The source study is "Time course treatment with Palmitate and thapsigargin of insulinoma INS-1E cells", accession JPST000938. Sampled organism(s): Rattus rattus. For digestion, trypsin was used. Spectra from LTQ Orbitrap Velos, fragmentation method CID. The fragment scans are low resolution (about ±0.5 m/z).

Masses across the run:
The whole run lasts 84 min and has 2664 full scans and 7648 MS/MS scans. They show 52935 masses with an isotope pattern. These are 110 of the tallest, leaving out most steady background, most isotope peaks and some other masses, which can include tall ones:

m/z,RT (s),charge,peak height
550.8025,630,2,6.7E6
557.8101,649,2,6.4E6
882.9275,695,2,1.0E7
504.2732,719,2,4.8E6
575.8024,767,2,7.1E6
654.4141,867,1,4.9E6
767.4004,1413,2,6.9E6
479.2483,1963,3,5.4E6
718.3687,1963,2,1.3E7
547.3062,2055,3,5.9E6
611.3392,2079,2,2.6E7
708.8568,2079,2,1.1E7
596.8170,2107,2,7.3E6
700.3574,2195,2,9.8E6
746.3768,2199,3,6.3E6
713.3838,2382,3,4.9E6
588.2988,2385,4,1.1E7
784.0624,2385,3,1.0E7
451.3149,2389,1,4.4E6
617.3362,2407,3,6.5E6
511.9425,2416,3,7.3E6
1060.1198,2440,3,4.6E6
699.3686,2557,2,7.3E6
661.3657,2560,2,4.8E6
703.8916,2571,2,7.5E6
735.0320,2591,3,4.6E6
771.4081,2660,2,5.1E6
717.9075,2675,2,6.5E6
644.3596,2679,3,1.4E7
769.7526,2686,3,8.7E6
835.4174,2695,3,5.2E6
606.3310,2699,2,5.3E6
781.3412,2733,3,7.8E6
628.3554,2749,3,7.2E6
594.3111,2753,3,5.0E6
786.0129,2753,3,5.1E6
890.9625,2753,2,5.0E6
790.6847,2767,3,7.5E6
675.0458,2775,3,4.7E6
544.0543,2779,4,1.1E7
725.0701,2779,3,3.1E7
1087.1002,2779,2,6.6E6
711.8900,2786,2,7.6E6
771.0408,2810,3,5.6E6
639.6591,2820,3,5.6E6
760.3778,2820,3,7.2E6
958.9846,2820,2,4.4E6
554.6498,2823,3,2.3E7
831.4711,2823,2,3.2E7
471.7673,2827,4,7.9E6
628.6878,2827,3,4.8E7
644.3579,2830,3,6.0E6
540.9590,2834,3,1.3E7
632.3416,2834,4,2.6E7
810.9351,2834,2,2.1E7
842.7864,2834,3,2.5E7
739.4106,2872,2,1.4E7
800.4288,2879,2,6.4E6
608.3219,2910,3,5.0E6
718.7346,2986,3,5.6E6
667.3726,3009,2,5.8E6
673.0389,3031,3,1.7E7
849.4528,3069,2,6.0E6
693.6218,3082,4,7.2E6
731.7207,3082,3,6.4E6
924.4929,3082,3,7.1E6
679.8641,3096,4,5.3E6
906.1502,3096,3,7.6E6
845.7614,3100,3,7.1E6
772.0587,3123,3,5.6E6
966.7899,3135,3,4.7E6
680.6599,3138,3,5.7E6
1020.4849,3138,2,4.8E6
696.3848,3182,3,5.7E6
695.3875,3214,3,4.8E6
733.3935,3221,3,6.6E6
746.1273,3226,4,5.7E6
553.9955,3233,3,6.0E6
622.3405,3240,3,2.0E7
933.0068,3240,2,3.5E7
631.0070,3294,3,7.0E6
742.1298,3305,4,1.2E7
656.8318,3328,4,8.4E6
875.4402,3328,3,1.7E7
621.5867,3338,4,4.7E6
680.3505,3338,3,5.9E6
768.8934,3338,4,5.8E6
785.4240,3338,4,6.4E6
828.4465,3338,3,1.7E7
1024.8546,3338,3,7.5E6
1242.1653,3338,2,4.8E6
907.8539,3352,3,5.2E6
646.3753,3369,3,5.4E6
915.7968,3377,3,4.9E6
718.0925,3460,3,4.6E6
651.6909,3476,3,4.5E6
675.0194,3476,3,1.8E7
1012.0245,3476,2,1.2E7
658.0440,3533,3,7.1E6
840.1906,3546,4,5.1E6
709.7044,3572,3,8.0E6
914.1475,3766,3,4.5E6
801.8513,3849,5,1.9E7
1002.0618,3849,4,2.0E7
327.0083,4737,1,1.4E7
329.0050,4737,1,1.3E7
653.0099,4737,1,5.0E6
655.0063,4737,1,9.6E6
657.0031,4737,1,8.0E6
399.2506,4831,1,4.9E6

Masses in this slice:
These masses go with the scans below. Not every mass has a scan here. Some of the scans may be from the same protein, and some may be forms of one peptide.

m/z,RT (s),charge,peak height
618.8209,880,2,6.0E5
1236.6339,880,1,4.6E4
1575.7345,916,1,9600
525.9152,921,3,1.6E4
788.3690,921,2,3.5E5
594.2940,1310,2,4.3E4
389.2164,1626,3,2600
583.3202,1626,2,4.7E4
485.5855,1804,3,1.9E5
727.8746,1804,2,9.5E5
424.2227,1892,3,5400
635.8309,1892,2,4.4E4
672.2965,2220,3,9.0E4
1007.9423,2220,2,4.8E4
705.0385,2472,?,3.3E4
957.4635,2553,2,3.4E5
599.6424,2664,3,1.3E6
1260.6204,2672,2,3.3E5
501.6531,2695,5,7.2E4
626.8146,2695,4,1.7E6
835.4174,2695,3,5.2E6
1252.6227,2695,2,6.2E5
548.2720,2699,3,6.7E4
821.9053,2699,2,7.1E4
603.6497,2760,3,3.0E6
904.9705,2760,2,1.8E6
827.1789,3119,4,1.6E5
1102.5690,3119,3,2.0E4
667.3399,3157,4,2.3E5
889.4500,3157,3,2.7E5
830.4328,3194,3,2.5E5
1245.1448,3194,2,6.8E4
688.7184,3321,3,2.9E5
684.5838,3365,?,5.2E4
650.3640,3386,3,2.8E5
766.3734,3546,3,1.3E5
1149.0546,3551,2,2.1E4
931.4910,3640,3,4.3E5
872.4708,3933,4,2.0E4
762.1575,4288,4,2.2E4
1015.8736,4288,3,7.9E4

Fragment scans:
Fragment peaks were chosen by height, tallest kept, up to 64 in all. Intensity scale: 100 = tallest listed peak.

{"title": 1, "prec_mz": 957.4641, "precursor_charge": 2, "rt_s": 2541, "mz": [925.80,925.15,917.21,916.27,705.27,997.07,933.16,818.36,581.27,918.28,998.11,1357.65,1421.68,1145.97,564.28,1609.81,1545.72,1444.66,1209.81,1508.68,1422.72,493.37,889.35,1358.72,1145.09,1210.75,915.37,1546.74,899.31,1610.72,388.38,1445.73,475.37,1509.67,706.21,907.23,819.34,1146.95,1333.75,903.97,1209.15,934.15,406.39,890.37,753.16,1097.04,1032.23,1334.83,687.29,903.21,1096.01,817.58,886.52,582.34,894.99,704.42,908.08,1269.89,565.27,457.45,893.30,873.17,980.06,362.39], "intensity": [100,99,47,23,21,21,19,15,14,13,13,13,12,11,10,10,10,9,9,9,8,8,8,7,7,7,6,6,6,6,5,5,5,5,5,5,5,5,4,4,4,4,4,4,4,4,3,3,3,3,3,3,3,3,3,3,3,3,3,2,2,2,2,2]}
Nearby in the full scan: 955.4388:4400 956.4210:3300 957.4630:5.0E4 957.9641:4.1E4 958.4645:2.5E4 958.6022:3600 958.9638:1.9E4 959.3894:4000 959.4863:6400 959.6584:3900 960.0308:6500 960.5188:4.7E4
Proposed peptide: (itraq8)-TSPDLVPM(ox)GDW(diox)TSR
Confidence: 75%
Could also be: (itraq8)-TSPDLVP(ox)MGDW(diox)TSR (confidence 10%); other (confidence 15%)
Too few site-determining ions to place the modification firmly.
Source protein: AP-2 complex subunit alpha-2 (Ap2a2, P18484, Rattus norvegicus)
Ions assigned (first sequence): {"y(4)": 581.27, "y(6)": 753.16, "y(10)": 1209.81, "y(12)": 1421.68, "y(13)": 1508.68, "b(1)": 406.39, "b(2)": 493.37, "b(4)": 705.27, "b(5)": 818.36, "b(6)": 917.21, "b(10)": 1333.75, "y(4)-NH3": 564.28, "b(2)-H2O": 475.37, "b(4)-H2O": 687.29, "y(4)-NH3+i": 565.27, "y(4)+i": 582.34, "b(4)+i": 706.21, "b(5)+i": 819.34, "b(6)+i": 918.28, "y(10)+i": 1210.75, "b(10)+i": 1334.83, "y(12)+i": 1422.72, "y(13)+i": 1509.67}

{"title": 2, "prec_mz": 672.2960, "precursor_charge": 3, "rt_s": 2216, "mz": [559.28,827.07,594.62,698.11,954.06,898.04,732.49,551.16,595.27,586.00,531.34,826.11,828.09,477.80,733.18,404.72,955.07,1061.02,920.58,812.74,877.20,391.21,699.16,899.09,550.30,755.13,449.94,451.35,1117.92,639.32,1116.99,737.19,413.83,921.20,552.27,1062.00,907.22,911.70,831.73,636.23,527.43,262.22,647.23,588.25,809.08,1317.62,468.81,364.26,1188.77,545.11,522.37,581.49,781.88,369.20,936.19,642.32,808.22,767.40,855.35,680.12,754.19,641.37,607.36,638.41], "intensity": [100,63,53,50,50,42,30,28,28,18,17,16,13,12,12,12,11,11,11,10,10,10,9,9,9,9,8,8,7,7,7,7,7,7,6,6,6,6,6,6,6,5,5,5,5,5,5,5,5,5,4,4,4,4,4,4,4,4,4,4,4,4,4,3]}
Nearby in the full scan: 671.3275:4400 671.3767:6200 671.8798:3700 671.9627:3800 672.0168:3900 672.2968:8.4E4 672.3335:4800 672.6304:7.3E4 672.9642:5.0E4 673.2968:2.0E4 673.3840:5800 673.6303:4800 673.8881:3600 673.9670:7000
Proposed peptide: (itraq8)-TM(ox)DSAQYAEFC(cam)ESR
Confidence: 99%
Source protein: SPT3 homolog, SAGA and STAGA complex component (Supt3h, A0A8I5YBB9, Rattus norvegicus)
Ions assigned: {"y(4)": 551.16, "y(5)": 698.11, "y(6)": 827.07, "y(7)": 898.04, "y(7)(2+)": 449.94, "y(8)": 1061.02, "y(8)(2+)": 531.34, "y(9)(2+)": 595.27, "b(4)": 755.13, "b(5)": 826.11, "b(6)": 954.06, "b(7)(2+)": 559.28, "b(8)(2+)": 594.62, "b(10)(2+)": 732.49, "b(11)(2+)": 812.74, "b(12)(2+)": 877.20, "b(13)(2+)": 920.58, "y(5)-H2O": 680.12, "b(4)-H2O": 737.19, "b(5)-H2O": 808.22, "b(6)-H2O": 936.19, "b(7)-H2O(2+)": 550.30, "b(13)-H2O(2+)": 911.70, "y(4)+i": 552.27, "y(5)+i": 699.16, "y(6)+i": 828.09, "y(7)+i": 899.09, "b(6)+i": 955.07, "y(8)+i": 1062.00}

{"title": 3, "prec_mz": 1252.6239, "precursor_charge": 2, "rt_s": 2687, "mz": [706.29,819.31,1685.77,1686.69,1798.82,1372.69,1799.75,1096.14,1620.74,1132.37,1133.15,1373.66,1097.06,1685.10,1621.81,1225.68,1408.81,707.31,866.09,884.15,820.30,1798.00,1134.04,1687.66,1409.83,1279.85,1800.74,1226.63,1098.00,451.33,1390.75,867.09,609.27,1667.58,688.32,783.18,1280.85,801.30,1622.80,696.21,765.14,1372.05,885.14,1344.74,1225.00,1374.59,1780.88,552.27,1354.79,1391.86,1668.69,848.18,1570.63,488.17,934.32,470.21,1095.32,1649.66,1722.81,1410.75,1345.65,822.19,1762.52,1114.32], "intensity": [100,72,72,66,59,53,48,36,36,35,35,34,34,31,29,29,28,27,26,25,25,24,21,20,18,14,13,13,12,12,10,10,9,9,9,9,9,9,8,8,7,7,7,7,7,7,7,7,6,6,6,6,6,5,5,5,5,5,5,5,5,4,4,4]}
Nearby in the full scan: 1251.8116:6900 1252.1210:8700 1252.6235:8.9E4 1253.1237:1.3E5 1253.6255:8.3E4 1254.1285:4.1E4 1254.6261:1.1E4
Proposed peptide: (itraq8)-SC(cam)GSSTPDEFPTDIPGTK(itraq8)
Confidence: 99%
Source protein: Eukaryotic translation initiation factor 2 subunit 3, X-linked (Eif2s3, P81795, Rattus norvegicus)
Ions assigned: {"y(1)": 451.33, "y(4)": 706.29, "y(5)": 819.31, "y(6)": 934.32, "y(8)": 1132.37, "y(9)": 1279.85, "y(10)": 1408.81, "y(12)": 1620.74, "b(4)": 696.21, "b(5)": 783.18, "b(6)": 884.15, "b(9)": 1225.68, "b(10)": 1372.69, "b(12)": 1570.63, "b(13)": 1685.77, "b(14)": 1798.82, "y(4)-H2O": 688.32, "y(10)-H2O": 1390.75, "b(5)-H2O": 765.14, "b(13)-H2O": 1667.58, "b(14)-H2O": 1780.88, "b(3) or y(3)": 609.27, "y(4)+i": 707.31, "y(5)+i": 820.30, "b(6)+i": 885.14, "b(9)+i": 1226.63, "y(9)+i": 1280.85, "b(10)+i": 1373.66, "y(10)-H2O+i": 1391.86, "y(10)+i": 1409.83, "y(12)+i": 1621.81, "b(13)-H2O+i": 1668.69, "b(13)+i": 1686.69, "b(14)+i": 1799.75}

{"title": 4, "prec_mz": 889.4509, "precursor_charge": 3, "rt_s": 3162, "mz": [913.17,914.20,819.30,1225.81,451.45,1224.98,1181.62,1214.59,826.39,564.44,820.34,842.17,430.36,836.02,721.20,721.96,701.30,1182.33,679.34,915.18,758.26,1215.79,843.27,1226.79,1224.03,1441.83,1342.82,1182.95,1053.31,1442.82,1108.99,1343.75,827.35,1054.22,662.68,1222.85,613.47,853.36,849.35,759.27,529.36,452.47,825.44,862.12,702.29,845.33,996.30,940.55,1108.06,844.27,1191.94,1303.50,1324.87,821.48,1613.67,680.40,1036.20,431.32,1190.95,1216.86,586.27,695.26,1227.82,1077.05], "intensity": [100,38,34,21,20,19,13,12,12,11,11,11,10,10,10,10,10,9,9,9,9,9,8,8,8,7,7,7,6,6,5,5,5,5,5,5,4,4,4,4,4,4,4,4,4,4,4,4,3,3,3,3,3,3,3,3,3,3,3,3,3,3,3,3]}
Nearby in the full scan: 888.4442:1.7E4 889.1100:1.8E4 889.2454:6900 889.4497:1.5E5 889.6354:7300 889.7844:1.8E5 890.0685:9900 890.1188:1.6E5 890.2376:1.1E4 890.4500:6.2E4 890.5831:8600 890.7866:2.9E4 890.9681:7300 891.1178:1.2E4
Proposed peptide: (itraq8)-M(ox)ENFAPGFQVGDGIGM(ox)DLK(itraq8)
Confidence: 99%
Source protein: Serine/threonine-protein kinase RIO3 (Riok3, D3ZND9, Rattus norvegicus)
Ions assigned: {"y(1)": 451.45, "y(2)": 564.44, "y(3)": 679.34, "y(4)": 826.39, "y(9)": 1225.81, "y(9)(2+)": 613.47, "y(10)": 1324.87, "y(15)(2+)": 913.17, "y(18)(2+)": 1108.06, "b(3)": 695.26, "b(4)": 842.17, "b(8)": 1214.59, "b(10)": 1441.83, "b(10)(2+)": 721.20, "b(12)": 1613.67, "b(13)(2+)": 836.02, "b(4)-NH3": 825.44, "y(1)+i": 452.47, "y(3)+i": 680.40, "y(4)+i": 827.35, "y(9)+i": 1226.79, "b(10)+i": 1442.82}

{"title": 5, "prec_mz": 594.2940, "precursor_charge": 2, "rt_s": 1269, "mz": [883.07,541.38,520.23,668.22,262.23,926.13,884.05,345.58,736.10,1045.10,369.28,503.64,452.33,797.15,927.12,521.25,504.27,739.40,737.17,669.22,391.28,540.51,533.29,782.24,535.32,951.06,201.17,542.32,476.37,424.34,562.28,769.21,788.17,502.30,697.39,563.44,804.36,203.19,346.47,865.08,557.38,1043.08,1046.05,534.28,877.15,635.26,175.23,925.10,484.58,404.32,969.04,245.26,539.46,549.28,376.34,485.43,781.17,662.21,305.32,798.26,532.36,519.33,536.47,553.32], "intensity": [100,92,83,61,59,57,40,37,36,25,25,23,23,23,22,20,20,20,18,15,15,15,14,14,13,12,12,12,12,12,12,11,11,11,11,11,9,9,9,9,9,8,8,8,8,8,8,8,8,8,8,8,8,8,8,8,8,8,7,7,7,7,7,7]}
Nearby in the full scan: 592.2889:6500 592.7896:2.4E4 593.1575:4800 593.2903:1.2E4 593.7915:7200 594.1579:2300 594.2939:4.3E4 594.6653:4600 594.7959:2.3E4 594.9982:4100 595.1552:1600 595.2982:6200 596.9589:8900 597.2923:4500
Proposed peptide: (itraq8)-FTDEESR
Confidence: 99%
Source protein: Mitochondrial fission regulator (Q7TP73, Rattus norvegicus)
Ions assigned: {"y(1)": 175.23, "y(2)": 262.23, "y(3)": 391.28, "y(4)": 520.23, "y(5)": 635.26, "y(6)": 736.10, "b(1)": 452.33, "b(2)": 553.32, "b(3)": 668.22, "b(4)": 797.15, "b(5)": 926.13, "b(2)-H2O": 535.32, "a(1)": 424.34, "y(4)+i": 521.25, "b(3)+i": 669.22, "y(6)+i": 737.17, "b(4)+i": 798.26, "b(5)+i": 927.12}

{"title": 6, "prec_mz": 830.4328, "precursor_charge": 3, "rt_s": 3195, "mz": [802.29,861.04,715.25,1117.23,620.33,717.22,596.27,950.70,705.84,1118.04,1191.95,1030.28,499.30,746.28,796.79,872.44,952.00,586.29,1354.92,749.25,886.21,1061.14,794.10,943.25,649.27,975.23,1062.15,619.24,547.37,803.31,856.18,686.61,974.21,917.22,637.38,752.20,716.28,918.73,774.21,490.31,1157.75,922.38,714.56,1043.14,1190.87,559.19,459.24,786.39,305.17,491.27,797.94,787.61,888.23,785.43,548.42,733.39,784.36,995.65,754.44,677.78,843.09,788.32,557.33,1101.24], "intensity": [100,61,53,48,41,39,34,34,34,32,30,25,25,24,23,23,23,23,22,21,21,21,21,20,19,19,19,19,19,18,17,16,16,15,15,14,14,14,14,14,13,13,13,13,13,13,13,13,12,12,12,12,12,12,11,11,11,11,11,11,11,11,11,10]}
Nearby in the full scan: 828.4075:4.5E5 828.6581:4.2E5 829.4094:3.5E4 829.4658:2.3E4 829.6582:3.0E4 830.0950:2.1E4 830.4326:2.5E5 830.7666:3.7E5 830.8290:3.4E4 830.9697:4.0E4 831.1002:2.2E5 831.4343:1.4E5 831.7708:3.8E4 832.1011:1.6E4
Proposed peptide: (itraq8)-LEPESGLSPTLSLDC(cam)SPNLR
Confidence: 99%
Source protein: 5-cytosine rRNA methyltransferase NSUN4 (Nsun4, D4A099, Rattus norvegicus)
Ions assigned: {"y(4)": 499.30, "y(5)": 586.29, "y(6)": 746.28, "y(7)": 861.04, "y(8)": 974.21, "y(12)(2+)": 686.61, "b(6)": 917.22, "b(7)": 1030.28, "b(8)": 1117.23, "b(11)(2+)": 715.25, "b(14)(2+)": 872.44, "b(18)(2+)": 1101.24, "b(10)-H2O(2+)": 649.27, "b(11)-H2O(2+)": 705.84, "b(12)-H2O(2+)": 749.25, "b(8)+i": 1118.04}

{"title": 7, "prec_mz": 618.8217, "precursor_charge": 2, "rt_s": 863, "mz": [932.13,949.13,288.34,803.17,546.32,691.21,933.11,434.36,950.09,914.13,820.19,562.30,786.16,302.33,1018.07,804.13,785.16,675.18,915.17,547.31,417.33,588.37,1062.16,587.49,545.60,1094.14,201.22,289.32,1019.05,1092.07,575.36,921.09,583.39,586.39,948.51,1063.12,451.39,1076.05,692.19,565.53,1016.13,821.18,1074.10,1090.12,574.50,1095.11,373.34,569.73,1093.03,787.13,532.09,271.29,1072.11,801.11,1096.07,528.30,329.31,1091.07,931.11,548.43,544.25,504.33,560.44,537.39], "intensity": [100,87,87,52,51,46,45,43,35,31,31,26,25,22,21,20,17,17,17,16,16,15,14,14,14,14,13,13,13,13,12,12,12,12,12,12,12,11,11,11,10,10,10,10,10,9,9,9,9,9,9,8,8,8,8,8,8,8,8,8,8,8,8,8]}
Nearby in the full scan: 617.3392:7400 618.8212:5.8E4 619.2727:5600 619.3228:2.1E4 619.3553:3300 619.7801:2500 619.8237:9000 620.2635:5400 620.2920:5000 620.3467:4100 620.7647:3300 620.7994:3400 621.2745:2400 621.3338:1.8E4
Proposed peptide: (itraq8)-EQEEELR
Confidence: 90%
Source protein: Hepatoma-derived growth factor-related protein 2 (Hdgfl2, Q925G1, Rattus norvegicus)
Ions assigned: {"y(2)": 288.34, "y(3)": 417.33, "y(4)": 546.32, "y(5)": 675.18, "y(6)": 803.17, "b(1)": 434.36, "b(2)": 562.30, "b(3)": 691.21, "b(4)": 820.19, "b(5)": 949.13, "y(4)-H2O": 528.30, "y(5)-H2O(2+)": 329.31, "b(2)-H2O": 544.25, "b(5)-H2O": 931.11, "y(4)+i": 547.31, "b(3)+i": 692.19, "y(6)+i": 804.13, "b(4)+i": 821.18, "b(5)+i": 950.09}

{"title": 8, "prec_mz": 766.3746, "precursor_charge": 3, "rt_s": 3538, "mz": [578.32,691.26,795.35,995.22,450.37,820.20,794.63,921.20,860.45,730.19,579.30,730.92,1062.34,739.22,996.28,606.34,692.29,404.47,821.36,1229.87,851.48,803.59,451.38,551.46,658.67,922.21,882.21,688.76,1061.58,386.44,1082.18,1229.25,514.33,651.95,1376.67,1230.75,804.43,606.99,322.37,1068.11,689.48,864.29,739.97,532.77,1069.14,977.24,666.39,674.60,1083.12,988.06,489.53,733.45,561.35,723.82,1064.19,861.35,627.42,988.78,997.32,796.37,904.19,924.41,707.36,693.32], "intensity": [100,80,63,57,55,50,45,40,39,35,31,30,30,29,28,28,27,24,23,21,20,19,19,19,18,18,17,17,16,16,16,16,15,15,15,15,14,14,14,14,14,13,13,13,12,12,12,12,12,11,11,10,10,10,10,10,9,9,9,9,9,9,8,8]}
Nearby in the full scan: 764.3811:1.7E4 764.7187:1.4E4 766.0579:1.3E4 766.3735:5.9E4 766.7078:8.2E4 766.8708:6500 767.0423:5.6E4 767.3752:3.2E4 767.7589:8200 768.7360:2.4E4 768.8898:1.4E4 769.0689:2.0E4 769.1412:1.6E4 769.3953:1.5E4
Proposed peptide: (itraq8)-VFDESLSM(ox)FTELQQM(ox)R
Confidence: 99%
Source protein: Peptidylprolyl isomerase domain and WD repeat-containing protein 1 (Ppwd1, A6I5F6, Rattus norvegicus)
Ions assigned: {"y(2)": 322.37, "y(3)": 450.37, "y(4)": 578.32, "y(5)": 691.26, "y(6)": 820.20, "y(7)": 921.20, "y(10)(2+)": 651.95, "b(1)": 404.47, "b(2)": 551.46, "b(3)": 666.39, "b(4)": 795.35, "b(9)": 1376.67, "b(9)(2+)": 688.76, "b(10)(2+)": 739.22, "b(12)(2+)": 860.45, "b(13)(2+)": 924.41, "b(14)(2+)": 988.78, "b(15)(2+)": 1062.34, "b(8)-H2O(2+)": 606.34, "b(12)-H2O(2+)": 851.48, "y(3)+i": 451.38, "y(4)+i": 579.30, "y(5)+i": 692.29, "b(4)+i": 796.37, "y(6)+i": 821.36, "y(7)+i": 922.21}

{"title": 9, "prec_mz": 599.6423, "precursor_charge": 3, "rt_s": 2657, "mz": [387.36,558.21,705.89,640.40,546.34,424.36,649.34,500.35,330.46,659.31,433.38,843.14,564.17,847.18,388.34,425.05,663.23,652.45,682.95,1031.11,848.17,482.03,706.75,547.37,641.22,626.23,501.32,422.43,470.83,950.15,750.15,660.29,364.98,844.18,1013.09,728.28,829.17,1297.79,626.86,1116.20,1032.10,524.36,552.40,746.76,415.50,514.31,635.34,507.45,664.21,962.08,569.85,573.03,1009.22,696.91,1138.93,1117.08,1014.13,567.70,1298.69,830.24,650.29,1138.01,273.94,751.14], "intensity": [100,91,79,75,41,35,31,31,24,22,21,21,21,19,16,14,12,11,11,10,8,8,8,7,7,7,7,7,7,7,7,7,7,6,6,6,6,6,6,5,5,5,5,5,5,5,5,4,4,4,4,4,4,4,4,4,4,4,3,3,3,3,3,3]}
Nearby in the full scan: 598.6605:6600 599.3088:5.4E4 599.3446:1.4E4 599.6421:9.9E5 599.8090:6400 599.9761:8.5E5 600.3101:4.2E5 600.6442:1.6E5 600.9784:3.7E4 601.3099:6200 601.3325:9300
Proposed peptide: unknown

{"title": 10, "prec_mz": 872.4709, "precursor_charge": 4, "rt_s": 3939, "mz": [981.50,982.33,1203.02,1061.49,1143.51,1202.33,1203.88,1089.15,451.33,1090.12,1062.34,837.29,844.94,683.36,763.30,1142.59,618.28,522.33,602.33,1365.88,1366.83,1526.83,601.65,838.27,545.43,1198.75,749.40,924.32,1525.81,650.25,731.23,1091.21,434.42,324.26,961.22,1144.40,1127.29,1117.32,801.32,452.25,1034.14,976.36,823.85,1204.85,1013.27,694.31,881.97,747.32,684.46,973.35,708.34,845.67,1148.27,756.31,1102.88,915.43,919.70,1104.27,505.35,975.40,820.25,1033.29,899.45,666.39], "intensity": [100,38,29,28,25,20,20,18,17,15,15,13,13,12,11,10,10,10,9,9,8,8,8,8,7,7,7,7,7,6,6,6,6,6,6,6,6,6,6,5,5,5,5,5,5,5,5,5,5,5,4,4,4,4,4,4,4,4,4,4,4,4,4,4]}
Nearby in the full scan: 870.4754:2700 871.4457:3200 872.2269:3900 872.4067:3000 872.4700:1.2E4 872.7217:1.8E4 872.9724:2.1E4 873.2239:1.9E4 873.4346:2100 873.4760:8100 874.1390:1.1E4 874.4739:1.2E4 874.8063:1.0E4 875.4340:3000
Proposed peptide: (itraq8)-EAILNDEIYC(cam)PPETAVLLASYAVQAK(itraq8)
Confidence: 99%
Source protein: Radixin (Rdx, Q5PQK5, Rattus norvegicus)
Ions assigned: {"y(1)": 451.33, "y(2)": 522.33, "y(3)": 650.25, "y(4)": 749.40, "y(16)(2+)": 981.50, "y(18)(2+)": 1143.51, "b(3)": 618.28, "b(5)": 845.67, "b(9)": 1365.88, "b(9)(2+)": 683.36, "b(10)": 1525.81, "b(10)(2+)": 763.30, "b(14)(2+)": 975.40, "b(17)(2+)": 1117.32, "y(17)(2+) or a(7)": 1061.49, "y(1)+i": 452.25, "b(9)+i": 1366.83}

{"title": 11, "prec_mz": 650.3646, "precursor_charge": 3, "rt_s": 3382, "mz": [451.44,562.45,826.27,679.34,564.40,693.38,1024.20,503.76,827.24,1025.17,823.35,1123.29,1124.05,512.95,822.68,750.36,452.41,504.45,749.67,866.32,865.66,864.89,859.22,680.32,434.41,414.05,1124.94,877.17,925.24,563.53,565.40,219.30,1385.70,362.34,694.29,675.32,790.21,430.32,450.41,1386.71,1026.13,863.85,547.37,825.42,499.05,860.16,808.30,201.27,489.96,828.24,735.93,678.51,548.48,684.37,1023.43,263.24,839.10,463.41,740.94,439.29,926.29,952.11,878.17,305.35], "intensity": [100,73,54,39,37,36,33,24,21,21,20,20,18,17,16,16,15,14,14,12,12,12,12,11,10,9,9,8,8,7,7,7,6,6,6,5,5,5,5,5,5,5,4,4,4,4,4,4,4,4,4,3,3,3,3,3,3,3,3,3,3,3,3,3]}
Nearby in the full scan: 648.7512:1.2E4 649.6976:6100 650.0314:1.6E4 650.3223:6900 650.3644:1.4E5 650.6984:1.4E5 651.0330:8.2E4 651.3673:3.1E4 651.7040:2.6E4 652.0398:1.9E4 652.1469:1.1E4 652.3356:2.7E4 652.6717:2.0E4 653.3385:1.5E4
Proposed peptide: (itraq8)-ELQDSFVFDIK(itraq8)
Confidence: 99%
Source protein: GRB2-associated-binding protein 2 (Gab2, Q9EQH1, Rattus norvegicus)
Ions assigned: {"y(1)": 451.44, "y(2)": 564.40, "y(3)": 679.34, "y(4)": 826.27, "y(4)(2+)": 414.05, "y(5)(2+)": 463.41, "b(1)": 434.41, "b(3)": 675.32, "b(4)": 790.21, "b(5)": 877.17, "b(5)(2+)": 439.29, "b(6)": 1024.20, "b(6)(2+)": 512.95, "b(7)(2+)": 562.45, "b(9)(2+)": 693.38, "b(5)-H2O(2+)": 430.32, "b(6)-H2O(2+)": 503.76, "b(9)-H2O(2+)": 684.37, "b(10)-H2O(2+)": 740.94, "y(10)-H2O(2+) or b(10)(2+)": 749.67, "y(1)+i": 452.41, "y(2)+i": 565.40, "y(3)+i": 680.32, "y(4)+i": 827.24, "b(5)+i": 878.17, "b(6)+i": 1025.17}

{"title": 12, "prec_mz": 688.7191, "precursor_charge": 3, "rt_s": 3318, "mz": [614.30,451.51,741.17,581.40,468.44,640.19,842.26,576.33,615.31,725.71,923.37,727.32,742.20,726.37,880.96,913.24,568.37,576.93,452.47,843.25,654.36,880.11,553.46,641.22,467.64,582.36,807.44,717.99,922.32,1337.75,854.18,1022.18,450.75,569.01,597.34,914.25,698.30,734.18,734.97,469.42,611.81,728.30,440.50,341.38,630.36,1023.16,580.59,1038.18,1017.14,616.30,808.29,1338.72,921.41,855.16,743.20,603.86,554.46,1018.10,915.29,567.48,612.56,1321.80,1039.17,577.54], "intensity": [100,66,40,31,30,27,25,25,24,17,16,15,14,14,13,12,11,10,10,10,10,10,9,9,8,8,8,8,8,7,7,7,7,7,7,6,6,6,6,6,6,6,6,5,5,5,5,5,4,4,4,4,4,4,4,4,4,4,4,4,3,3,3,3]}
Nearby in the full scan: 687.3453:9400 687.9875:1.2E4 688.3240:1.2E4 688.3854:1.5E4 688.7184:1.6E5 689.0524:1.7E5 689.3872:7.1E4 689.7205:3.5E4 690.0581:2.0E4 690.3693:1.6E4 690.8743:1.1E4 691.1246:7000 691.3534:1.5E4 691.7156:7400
Proposed peptide: (itraq8)-YITP(ox)DQLADLYK(itraq8)
Confidence: 65%
Could also be: other (confidence 35%)
Source protein: Alpha-enolase (Eno1, P04764, Rattus norvegicus), if the peptide is right
Ions assigned: {"y(1)": 451.51, "y(2)": 614.30, "y(3)": 727.32, "y(4)": 842.26, "y(5)": 913.24, "b(1)": 468.44, "b(2)": 581.40, "b(7)(2+)": 576.33, "b(8)(2+)": 611.81, "b(9)": 1337.75, "b(10)(2+)": 725.71, "b(11)(2+)": 807.44, "y(2)-NH3": 597.34, "a(2)": 553.46, "a(3)": 654.36, "y(1)+i": 452.47, "b(1)+i": 469.42, "b(2)+i": 582.36, "y(2)+i": 615.31, "y(3)+i": 728.30, "y(4)+i": 843.25, "y(5)+i": 914.25, "b(9)+i": 1338.72}

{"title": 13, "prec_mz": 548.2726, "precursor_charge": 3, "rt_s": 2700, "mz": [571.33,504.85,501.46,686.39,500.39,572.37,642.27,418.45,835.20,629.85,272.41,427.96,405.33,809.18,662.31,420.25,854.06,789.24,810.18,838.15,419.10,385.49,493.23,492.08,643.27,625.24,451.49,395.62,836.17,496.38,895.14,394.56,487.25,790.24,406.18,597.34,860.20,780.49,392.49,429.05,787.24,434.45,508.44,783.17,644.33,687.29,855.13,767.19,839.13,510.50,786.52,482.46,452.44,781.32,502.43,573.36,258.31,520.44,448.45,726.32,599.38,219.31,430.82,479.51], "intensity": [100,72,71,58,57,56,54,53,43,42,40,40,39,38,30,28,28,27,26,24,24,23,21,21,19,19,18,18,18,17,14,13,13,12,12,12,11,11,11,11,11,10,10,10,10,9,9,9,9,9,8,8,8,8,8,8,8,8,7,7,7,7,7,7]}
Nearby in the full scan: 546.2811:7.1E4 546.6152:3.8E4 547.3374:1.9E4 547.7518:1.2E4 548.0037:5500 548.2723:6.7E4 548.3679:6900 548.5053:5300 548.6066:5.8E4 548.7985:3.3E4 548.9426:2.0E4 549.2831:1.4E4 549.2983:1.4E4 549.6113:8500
Proposed peptide: (itraq8)-EM(diox)GEAFAADIPR
Confidence: 90%
Source protein: a variant or close relative of AP-2 complex subunit alpha-2 (Ap2a2, P18484, Rattus norvegicus)
Ions assigned: {"y(2)": 272.41, "y(4)": 500.39, "y(5)": 571.33, "y(6)": 642.27, "y(7)": 789.24, "y(7)(2+)": 395.62, "y(8)(2+)": 430.82, "b(1)": 434.45, "b(2)": 597.34, "b(4)": 783.17, "b(6)(2+)": 501.46, "b(9)(2+)": 629.85, "b(10)(2+)": 686.39, "y(6)+i": 643.27, "y(7)+i": 790.24}

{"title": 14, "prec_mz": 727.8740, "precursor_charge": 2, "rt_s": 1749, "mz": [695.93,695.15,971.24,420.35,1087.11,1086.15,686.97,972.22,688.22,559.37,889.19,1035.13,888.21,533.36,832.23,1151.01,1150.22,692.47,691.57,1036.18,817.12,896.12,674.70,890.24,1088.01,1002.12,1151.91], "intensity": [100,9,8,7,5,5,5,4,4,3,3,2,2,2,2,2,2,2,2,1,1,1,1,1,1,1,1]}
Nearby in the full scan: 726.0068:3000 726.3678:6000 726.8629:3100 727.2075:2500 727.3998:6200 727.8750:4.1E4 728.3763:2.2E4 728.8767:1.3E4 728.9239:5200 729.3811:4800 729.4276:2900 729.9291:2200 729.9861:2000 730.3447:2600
Proposed peptide: (itraq8)-DM(ox)AEEVAITR
Confidence: 90%
Source protein: 2-oxoglutarate dehydrogenase complex component E1 (Ogdh, Q5XI78, Rattus norvegicus)
Ions assigned: {"y(5)": 559.37, "y(6)": 688.22, "y(8)": 888.21, "y(9)": 1035.13, "b(5)": 896.12, "y(9)+i": 1036.18}

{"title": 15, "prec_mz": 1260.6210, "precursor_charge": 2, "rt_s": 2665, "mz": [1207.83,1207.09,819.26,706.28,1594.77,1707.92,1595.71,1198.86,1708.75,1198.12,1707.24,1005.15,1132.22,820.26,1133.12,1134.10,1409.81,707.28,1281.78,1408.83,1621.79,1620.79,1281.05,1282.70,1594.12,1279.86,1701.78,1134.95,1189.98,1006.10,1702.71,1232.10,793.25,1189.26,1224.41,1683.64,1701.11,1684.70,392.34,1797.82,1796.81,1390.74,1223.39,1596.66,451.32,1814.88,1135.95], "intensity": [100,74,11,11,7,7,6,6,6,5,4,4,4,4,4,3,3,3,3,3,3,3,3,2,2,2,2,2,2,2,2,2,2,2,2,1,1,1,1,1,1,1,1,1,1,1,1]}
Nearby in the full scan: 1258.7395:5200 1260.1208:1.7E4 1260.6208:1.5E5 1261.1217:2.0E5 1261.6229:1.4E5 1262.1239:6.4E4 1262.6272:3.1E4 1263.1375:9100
Proposed peptide: no reliable match

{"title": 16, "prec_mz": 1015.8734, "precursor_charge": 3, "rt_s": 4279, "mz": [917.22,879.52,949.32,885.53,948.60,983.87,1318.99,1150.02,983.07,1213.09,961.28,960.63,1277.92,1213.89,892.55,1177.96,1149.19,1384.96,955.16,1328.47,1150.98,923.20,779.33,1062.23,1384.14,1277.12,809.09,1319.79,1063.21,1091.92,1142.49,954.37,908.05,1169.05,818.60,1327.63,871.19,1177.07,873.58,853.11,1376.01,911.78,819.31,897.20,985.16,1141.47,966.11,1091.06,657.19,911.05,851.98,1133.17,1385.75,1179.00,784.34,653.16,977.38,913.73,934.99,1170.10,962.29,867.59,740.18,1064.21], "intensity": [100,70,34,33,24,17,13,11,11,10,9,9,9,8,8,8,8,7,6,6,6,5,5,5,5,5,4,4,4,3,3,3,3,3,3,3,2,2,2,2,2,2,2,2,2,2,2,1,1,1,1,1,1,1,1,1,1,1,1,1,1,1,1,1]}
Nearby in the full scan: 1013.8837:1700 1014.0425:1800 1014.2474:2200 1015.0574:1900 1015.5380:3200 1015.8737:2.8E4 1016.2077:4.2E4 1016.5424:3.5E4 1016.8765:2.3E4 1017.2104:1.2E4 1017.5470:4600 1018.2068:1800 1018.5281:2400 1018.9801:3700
Proposed peptide: (itraq8)-M(ox)K(itraq8)FDVFEDFISPTTAAQTLLF
Confidence: 99%
Source protein: Importin 7 (Predicted), isoform CRA_c (Ipo7, A6I801, Rattus norvegicus)
Ions assigned: {"y(10)": 1062.23, "b(10)(2+)": 949.32, "b(16)(2+)": 1213.09, "b(17)(2+)": 1277.12, "b(18)(2+)": 1327.63, "b(19)(2+)": 1384.14, "b(11)-NH3(2+) or b(11)-H2O(2+)": 983.87, "b(18)-NH3(2+) or b(18)-H2O(2+)": 1318.99, "y(10)+i": 1063.21}

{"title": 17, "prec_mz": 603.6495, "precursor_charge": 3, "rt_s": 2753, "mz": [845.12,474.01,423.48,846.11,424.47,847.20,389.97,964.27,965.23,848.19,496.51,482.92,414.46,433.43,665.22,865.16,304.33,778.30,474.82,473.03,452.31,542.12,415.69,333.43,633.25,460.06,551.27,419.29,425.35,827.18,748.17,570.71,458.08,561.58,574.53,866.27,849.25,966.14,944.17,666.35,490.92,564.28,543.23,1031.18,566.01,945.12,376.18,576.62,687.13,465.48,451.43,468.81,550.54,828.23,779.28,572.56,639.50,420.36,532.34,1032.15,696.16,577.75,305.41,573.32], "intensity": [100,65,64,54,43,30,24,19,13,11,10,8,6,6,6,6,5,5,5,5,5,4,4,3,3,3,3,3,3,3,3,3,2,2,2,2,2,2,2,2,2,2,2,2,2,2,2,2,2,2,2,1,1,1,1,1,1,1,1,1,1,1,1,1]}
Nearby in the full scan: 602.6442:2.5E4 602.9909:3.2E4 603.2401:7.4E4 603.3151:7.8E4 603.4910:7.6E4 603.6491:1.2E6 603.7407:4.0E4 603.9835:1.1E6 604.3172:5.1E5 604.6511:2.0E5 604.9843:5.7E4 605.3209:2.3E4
Proposed peptide: (itraq8)-M(ox)VNLSVPDTIDER
Confidence: 99%
Source protein: Lymphocyte cytosolic protein 1 (Lcp1, A0A8I6G984, Rattus norvegicus)
Ions assigned: {"y(5)": 633.25, "y(6)": 748.17, "y(7)": 845.12, "y(7)(2+)": 423.48, "b(1)": 452.31, "b(2)": 551.27, "b(3)": 665.22, "b(4)": 778.30, "b(4)(2+)": 389.97, "b(5)": 865.16, "b(6)": 964.27, "b(6)(2+)": 482.92, "b(6)-H2O(2+)": 474.01, "b(3)+i": 666.35, "b(4)+i": 779.28, "y(7)+i": 846.11, "b(5)+i": 866.27, "b(6)+i": 965.23}

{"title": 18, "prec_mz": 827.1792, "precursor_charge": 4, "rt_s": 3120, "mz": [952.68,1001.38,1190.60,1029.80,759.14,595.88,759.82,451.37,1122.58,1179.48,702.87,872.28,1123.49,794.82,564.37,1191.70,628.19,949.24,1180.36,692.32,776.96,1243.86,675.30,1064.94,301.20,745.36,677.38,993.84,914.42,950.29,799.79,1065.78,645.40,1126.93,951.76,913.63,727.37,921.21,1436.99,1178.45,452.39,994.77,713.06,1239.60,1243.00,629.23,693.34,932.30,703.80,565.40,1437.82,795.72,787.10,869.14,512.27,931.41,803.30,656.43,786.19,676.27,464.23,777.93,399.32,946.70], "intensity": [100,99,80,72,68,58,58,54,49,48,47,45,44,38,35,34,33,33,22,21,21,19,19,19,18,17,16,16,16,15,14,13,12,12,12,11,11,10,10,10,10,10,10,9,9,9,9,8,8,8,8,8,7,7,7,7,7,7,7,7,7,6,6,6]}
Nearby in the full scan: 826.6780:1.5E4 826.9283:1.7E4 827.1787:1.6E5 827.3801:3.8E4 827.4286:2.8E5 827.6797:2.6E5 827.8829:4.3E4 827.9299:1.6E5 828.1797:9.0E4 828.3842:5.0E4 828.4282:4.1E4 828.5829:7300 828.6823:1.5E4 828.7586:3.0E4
Proposed peptide: (itraq8)-NTDEIM(ox)HQDIVPLC(cam)AADIQEQLK(itraq8)
Confidence: 99%
Source protein: MCF.2 cell line derived transforming sequence-like (Mcf2l, A0A8I5ZZZ7, Rattus norvegicus)
Ions assigned: {"y(1)": 451.37, "y(2)": 564.37, "y(3)": 692.32, "y(5)": 949.24, "y(14)(2+)": 951.76, "b(8)(2+)": 645.40, "b(9)(2+)": 702.87, "b(10)(2+)": 759.14, "b(13)(2+)": 914.42, "b(14)(2+)": 993.84, "b(15)(2+)": 1029.80, "b(16)(2+)": 1064.94, "b(17)(2+)": 1122.58, "b(18)(2+)": 1179.48, "b(19)(2+)": 1243.00, "y(3)-NH3": 675.30, "y(4)-H2O": 803.30, "y(5)-H2O": 931.41, "b(11)-H2O(2+)": 799.79, "y(1)+i": 452.39, "y(2)+i": 565.40, "y(3)-NH3+i": 676.27, "y(3)+i": 693.34, "y(5)+i": 950.29}

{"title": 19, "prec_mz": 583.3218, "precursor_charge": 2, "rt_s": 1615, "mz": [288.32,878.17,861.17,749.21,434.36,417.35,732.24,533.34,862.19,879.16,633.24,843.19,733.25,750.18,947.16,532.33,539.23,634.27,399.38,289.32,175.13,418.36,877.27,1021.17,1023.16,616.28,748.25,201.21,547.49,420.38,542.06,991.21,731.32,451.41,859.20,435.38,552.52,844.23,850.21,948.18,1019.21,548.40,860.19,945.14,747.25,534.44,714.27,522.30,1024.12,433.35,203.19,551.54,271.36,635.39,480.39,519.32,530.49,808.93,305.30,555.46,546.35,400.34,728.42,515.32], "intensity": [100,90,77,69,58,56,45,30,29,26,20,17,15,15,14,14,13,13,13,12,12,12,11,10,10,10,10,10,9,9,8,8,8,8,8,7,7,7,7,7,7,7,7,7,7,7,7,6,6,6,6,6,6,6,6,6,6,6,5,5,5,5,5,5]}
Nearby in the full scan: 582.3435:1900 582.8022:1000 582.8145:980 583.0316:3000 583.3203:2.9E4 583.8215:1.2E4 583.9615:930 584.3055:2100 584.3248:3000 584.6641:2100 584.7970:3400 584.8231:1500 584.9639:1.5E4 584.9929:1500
Proposed peptide: (itraq8)-EVTDEIR
Confidence: 99%
Source protein: Rotatin (Rttn, A0A096MJA7, Rattus norvegicus)
Ions assigned: {"y(1)": 175.13, "y(2)": 288.32, "y(3)": 417.35, "y(4)": 532.33, "y(5)": 633.24, "y(6)": 732.24, "b(1)": 434.36, "b(2)": 533.34, "b(4)": 749.21, "b(5)": 878.17, "y(3)-H2O": 399.38, "y(6)-H2O": 714.27, "b(4)-H2O": 731.32, "b(3)-H2O or y(5)-NH3": 616.28, "y(3)+i": 418.36, "b(1)+i": 435.38, "b(2)+i": 534.44, "y(6)+i": 733.25, "b(4)+i": 750.18, "b(5)+i": 879.16}

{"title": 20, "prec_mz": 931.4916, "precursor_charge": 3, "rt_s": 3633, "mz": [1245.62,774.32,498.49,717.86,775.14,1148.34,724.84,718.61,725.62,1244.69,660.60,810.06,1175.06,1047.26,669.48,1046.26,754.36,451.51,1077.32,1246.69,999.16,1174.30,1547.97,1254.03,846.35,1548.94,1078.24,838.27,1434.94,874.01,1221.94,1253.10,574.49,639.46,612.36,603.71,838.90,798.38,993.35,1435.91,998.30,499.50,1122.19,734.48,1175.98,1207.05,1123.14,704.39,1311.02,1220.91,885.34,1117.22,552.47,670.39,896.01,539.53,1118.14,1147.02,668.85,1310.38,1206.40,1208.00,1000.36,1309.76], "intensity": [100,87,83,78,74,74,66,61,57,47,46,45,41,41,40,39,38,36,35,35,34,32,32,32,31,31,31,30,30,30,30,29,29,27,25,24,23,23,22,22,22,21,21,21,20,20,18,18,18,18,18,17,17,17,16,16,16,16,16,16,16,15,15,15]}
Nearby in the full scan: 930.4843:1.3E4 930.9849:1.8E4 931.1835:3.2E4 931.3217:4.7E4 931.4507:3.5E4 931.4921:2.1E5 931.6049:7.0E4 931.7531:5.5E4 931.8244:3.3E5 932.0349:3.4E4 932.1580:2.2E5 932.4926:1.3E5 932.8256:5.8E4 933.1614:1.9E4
Proposed peptide: no reliable match

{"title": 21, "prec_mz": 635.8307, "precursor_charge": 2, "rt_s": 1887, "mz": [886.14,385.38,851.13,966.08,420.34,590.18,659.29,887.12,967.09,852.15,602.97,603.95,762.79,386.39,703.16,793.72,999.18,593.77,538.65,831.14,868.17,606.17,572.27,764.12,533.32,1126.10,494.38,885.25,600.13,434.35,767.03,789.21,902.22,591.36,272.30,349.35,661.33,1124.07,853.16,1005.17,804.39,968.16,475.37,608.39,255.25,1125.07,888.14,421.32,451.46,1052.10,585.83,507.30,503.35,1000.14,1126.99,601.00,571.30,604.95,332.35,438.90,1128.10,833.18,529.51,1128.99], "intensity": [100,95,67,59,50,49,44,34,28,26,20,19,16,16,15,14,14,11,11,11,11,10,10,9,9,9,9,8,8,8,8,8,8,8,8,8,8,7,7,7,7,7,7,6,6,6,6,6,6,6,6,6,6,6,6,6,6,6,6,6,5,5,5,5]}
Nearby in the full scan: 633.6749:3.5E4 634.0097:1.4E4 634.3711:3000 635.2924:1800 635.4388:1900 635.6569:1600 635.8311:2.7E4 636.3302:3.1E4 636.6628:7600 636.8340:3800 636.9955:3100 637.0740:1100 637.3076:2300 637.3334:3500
Proposed peptide: (itraq8)-DSTYDLPR
Confidence: 98%
Source protein: GRB2-associated-binding protein 2 (Gab2, Q9EQH1, Rattus norvegicus)
Ions assigned: {"y(6)": 764.12, "y(7)": 851.13, "b(5)": 886.14, "b(6)": 999.18, "y(7)-H2O": 833.18, "b(3)-H2O": 590.18, "b(5)-H2O": 868.17, "b(3)-H2O+i": 591.36, "y(7)+i": 852.15, "b(5)+i": 887.12, "b(6)+i": 1000.14}

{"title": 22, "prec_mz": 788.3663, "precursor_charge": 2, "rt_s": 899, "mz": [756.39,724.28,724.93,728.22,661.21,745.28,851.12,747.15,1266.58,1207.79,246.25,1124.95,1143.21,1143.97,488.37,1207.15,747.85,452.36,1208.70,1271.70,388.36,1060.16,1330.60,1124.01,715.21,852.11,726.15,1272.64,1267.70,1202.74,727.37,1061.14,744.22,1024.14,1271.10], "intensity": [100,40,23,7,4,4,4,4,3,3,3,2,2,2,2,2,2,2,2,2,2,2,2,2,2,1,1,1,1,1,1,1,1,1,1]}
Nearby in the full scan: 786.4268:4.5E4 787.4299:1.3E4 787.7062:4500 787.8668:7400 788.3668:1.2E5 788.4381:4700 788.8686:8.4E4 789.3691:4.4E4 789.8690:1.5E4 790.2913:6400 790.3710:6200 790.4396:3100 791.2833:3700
Proposed peptide: (itraq8)-M(ox)SADM(ox)SEIEAR
Confidence: 90%
Source protein: Mitogen-activated protein kinase kinase kinase 7 (Map3k7, P0C8E4, Rattus norvegicus)
Ions assigned: {"y(2)": 246.25, "y(4)": 488.37, "b(1)": 452.36, "b(9)": 1330.60}

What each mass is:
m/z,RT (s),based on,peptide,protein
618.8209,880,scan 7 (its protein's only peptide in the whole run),(itraq8)-EQEEELR,Hdgfl2 (rests on one peptide)
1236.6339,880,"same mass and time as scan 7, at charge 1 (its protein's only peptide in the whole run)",(itraq8)-EQEEELR,Hdgfl2 (rests on one peptide)
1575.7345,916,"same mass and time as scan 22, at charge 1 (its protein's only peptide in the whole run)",(itraq8)-M(ox)SADM(ox)SEIEAR,Map3k7 (rests on one peptide)
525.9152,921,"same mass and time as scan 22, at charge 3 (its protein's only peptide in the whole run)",(itraq8)-M(ox)SADM(ox)SEIEAR,Map3k7 (rests on one peptide)
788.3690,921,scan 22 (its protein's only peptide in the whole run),(itraq8)-M(ox)SADM(ox)SEIEAR,Map3k7 (rests on one peptide)
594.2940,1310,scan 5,(itraq8)-FTDEESR,Mitochondrial fission regulator (Q7TP73)
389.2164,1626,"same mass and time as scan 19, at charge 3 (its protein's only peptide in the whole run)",(itraq8)-EVTDEIR,Rttn (rests on one peptide)
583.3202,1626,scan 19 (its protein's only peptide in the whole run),(itraq8)-EVTDEIR,Rttn (rests on one peptide)
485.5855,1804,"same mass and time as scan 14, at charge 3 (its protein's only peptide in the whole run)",(itraq8)-DM(ox)AEEVAITR,Ogdh (rests on one peptide)
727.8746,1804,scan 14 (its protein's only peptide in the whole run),(itraq8)-DM(ox)AEEVAITR,Ogdh (rests on one peptide)
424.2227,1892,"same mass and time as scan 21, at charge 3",(itraq8)-DSTYDLPR,Gab2
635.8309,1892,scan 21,(itraq8)-DSTYDLPR,Gab2
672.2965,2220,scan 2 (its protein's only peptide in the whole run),(itraq8)-TM(ox)DSAQYAEFC(cam)ESR,Supt3h (rests on one peptide)
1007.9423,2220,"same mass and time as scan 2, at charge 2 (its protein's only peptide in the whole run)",(itraq8)-TM(ox)DSAQYAEFC(cam)ESR,Supt3h (rests on one peptide)
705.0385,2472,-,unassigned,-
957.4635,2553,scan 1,(itraq8)-TSPDLVPM(ox)GDW(diox)TSR (site uncertain),Ap2a2
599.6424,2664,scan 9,unassigned,-
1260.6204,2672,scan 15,unassigned,-
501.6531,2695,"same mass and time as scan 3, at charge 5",(itraq8)-SC(cam)GSSTPDEFPTDIPGTK(itraq8),Eif2s3
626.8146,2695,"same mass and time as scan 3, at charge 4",(itraq8)-SC(cam)GSSTPDEFPTDIPGTK(itraq8),Eif2s3
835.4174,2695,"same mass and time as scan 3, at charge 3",(itraq8)-SC(cam)GSSTPDEFPTDIPGTK(itraq8),Eif2s3
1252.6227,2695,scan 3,(itraq8)-SC(cam)GSSTPDEFPTDIPGTK(itraq8),Eif2s3
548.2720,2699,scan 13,(itraq8)-EM(diox)GEAFAADIPR,a variant or close relative of Ap2a2
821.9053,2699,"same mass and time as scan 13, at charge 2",(itraq8)-EM(diox)GEAFAADIPR,a variant or close relative of Ap2a2
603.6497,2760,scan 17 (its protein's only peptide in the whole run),(itraq8)-M(ox)VNLSVPDTIDER,Lcp1 (rests on one peptide)
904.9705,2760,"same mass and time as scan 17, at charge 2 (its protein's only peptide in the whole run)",(itraq8)-M(ox)VNLSVPDTIDER,Lcp1 (rests on one peptide)
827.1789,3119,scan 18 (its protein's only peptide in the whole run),(itraq8)-NTDEIM(ox)HQDIVPLC(cam)AADIQEQLK(itraq8),Mcf2l (rests on one peptide)
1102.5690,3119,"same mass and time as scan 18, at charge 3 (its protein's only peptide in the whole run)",(itraq8)-NTDEIM(ox)HQDIVPLC(cam)AADIQEQLK(itraq8),Mcf2l (rests on one peptide)
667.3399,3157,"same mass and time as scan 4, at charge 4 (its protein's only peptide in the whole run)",(itraq8)-M(ox)ENFAPGFQVGDGIGM(ox)DLK(itraq8),Riok3 (rests on one peptide)
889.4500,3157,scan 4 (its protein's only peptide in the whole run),(itraq8)-M(ox)ENFAPGFQVGDGIGM(ox)DLK(itraq8),Riok3 (rests on one peptide)
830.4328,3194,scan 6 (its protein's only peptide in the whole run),(itraq8)-LEPESGLSPTLSLDC(cam)SPNLR,Nsun4 (rests on one peptide)
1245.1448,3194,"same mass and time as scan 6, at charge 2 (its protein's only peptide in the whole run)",(itraq8)-LEPESGLSPTLSLDC(cam)SPNLR,Nsun4 (rests on one peptide)
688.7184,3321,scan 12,(itraq8)-YITP(ox)DQLADLYK(itraq8) (uncertain),"Eno1, if the peptide is right"
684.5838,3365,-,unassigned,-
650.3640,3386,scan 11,(itraq8)-ELQDSFVFDIK(itraq8),Gab2
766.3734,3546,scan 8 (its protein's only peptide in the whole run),(itraq8)-VFDESLSM(ox)FTELQQM(ox)R,Ppwd1 (rests on one peptide)
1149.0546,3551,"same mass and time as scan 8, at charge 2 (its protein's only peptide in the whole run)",(itraq8)-VFDESLSM(ox)FTELQQM(ox)R,Ppwd1 (rests on one peptide)
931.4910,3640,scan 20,unassigned,-
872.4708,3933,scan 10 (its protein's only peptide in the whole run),(itraq8)-EAILNDEIYC(cam)PPETAVLLASYAVQAK(itraq8),Rdx (rests on one peptide)
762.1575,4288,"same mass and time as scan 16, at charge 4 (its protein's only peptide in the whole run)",(itraq8)-M(ox)K(itraq8)FDVFEDFISPTTAAQTLLF,Ipo7 (rests on one peptide)
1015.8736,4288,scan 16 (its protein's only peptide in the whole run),(itraq8)-M(ox)K(itraq8)FDVFEDFISPTTAAQTLLF,Ipo7 (rests on one peptide)

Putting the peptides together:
- Scans 1 and 13: 2 peptides of AP-2 complex subunit alpha-2 (Ap2a2, P18484, Rattus norvegicus) or of its close relatives.
- Scans 11 and 21: 2 peptides of GRB2-associated-binding protein 2 (Gab2, Q9EQH1, Rattus norvegicus). These scans cover residues 81-91 and 260-267 of its 665 residues.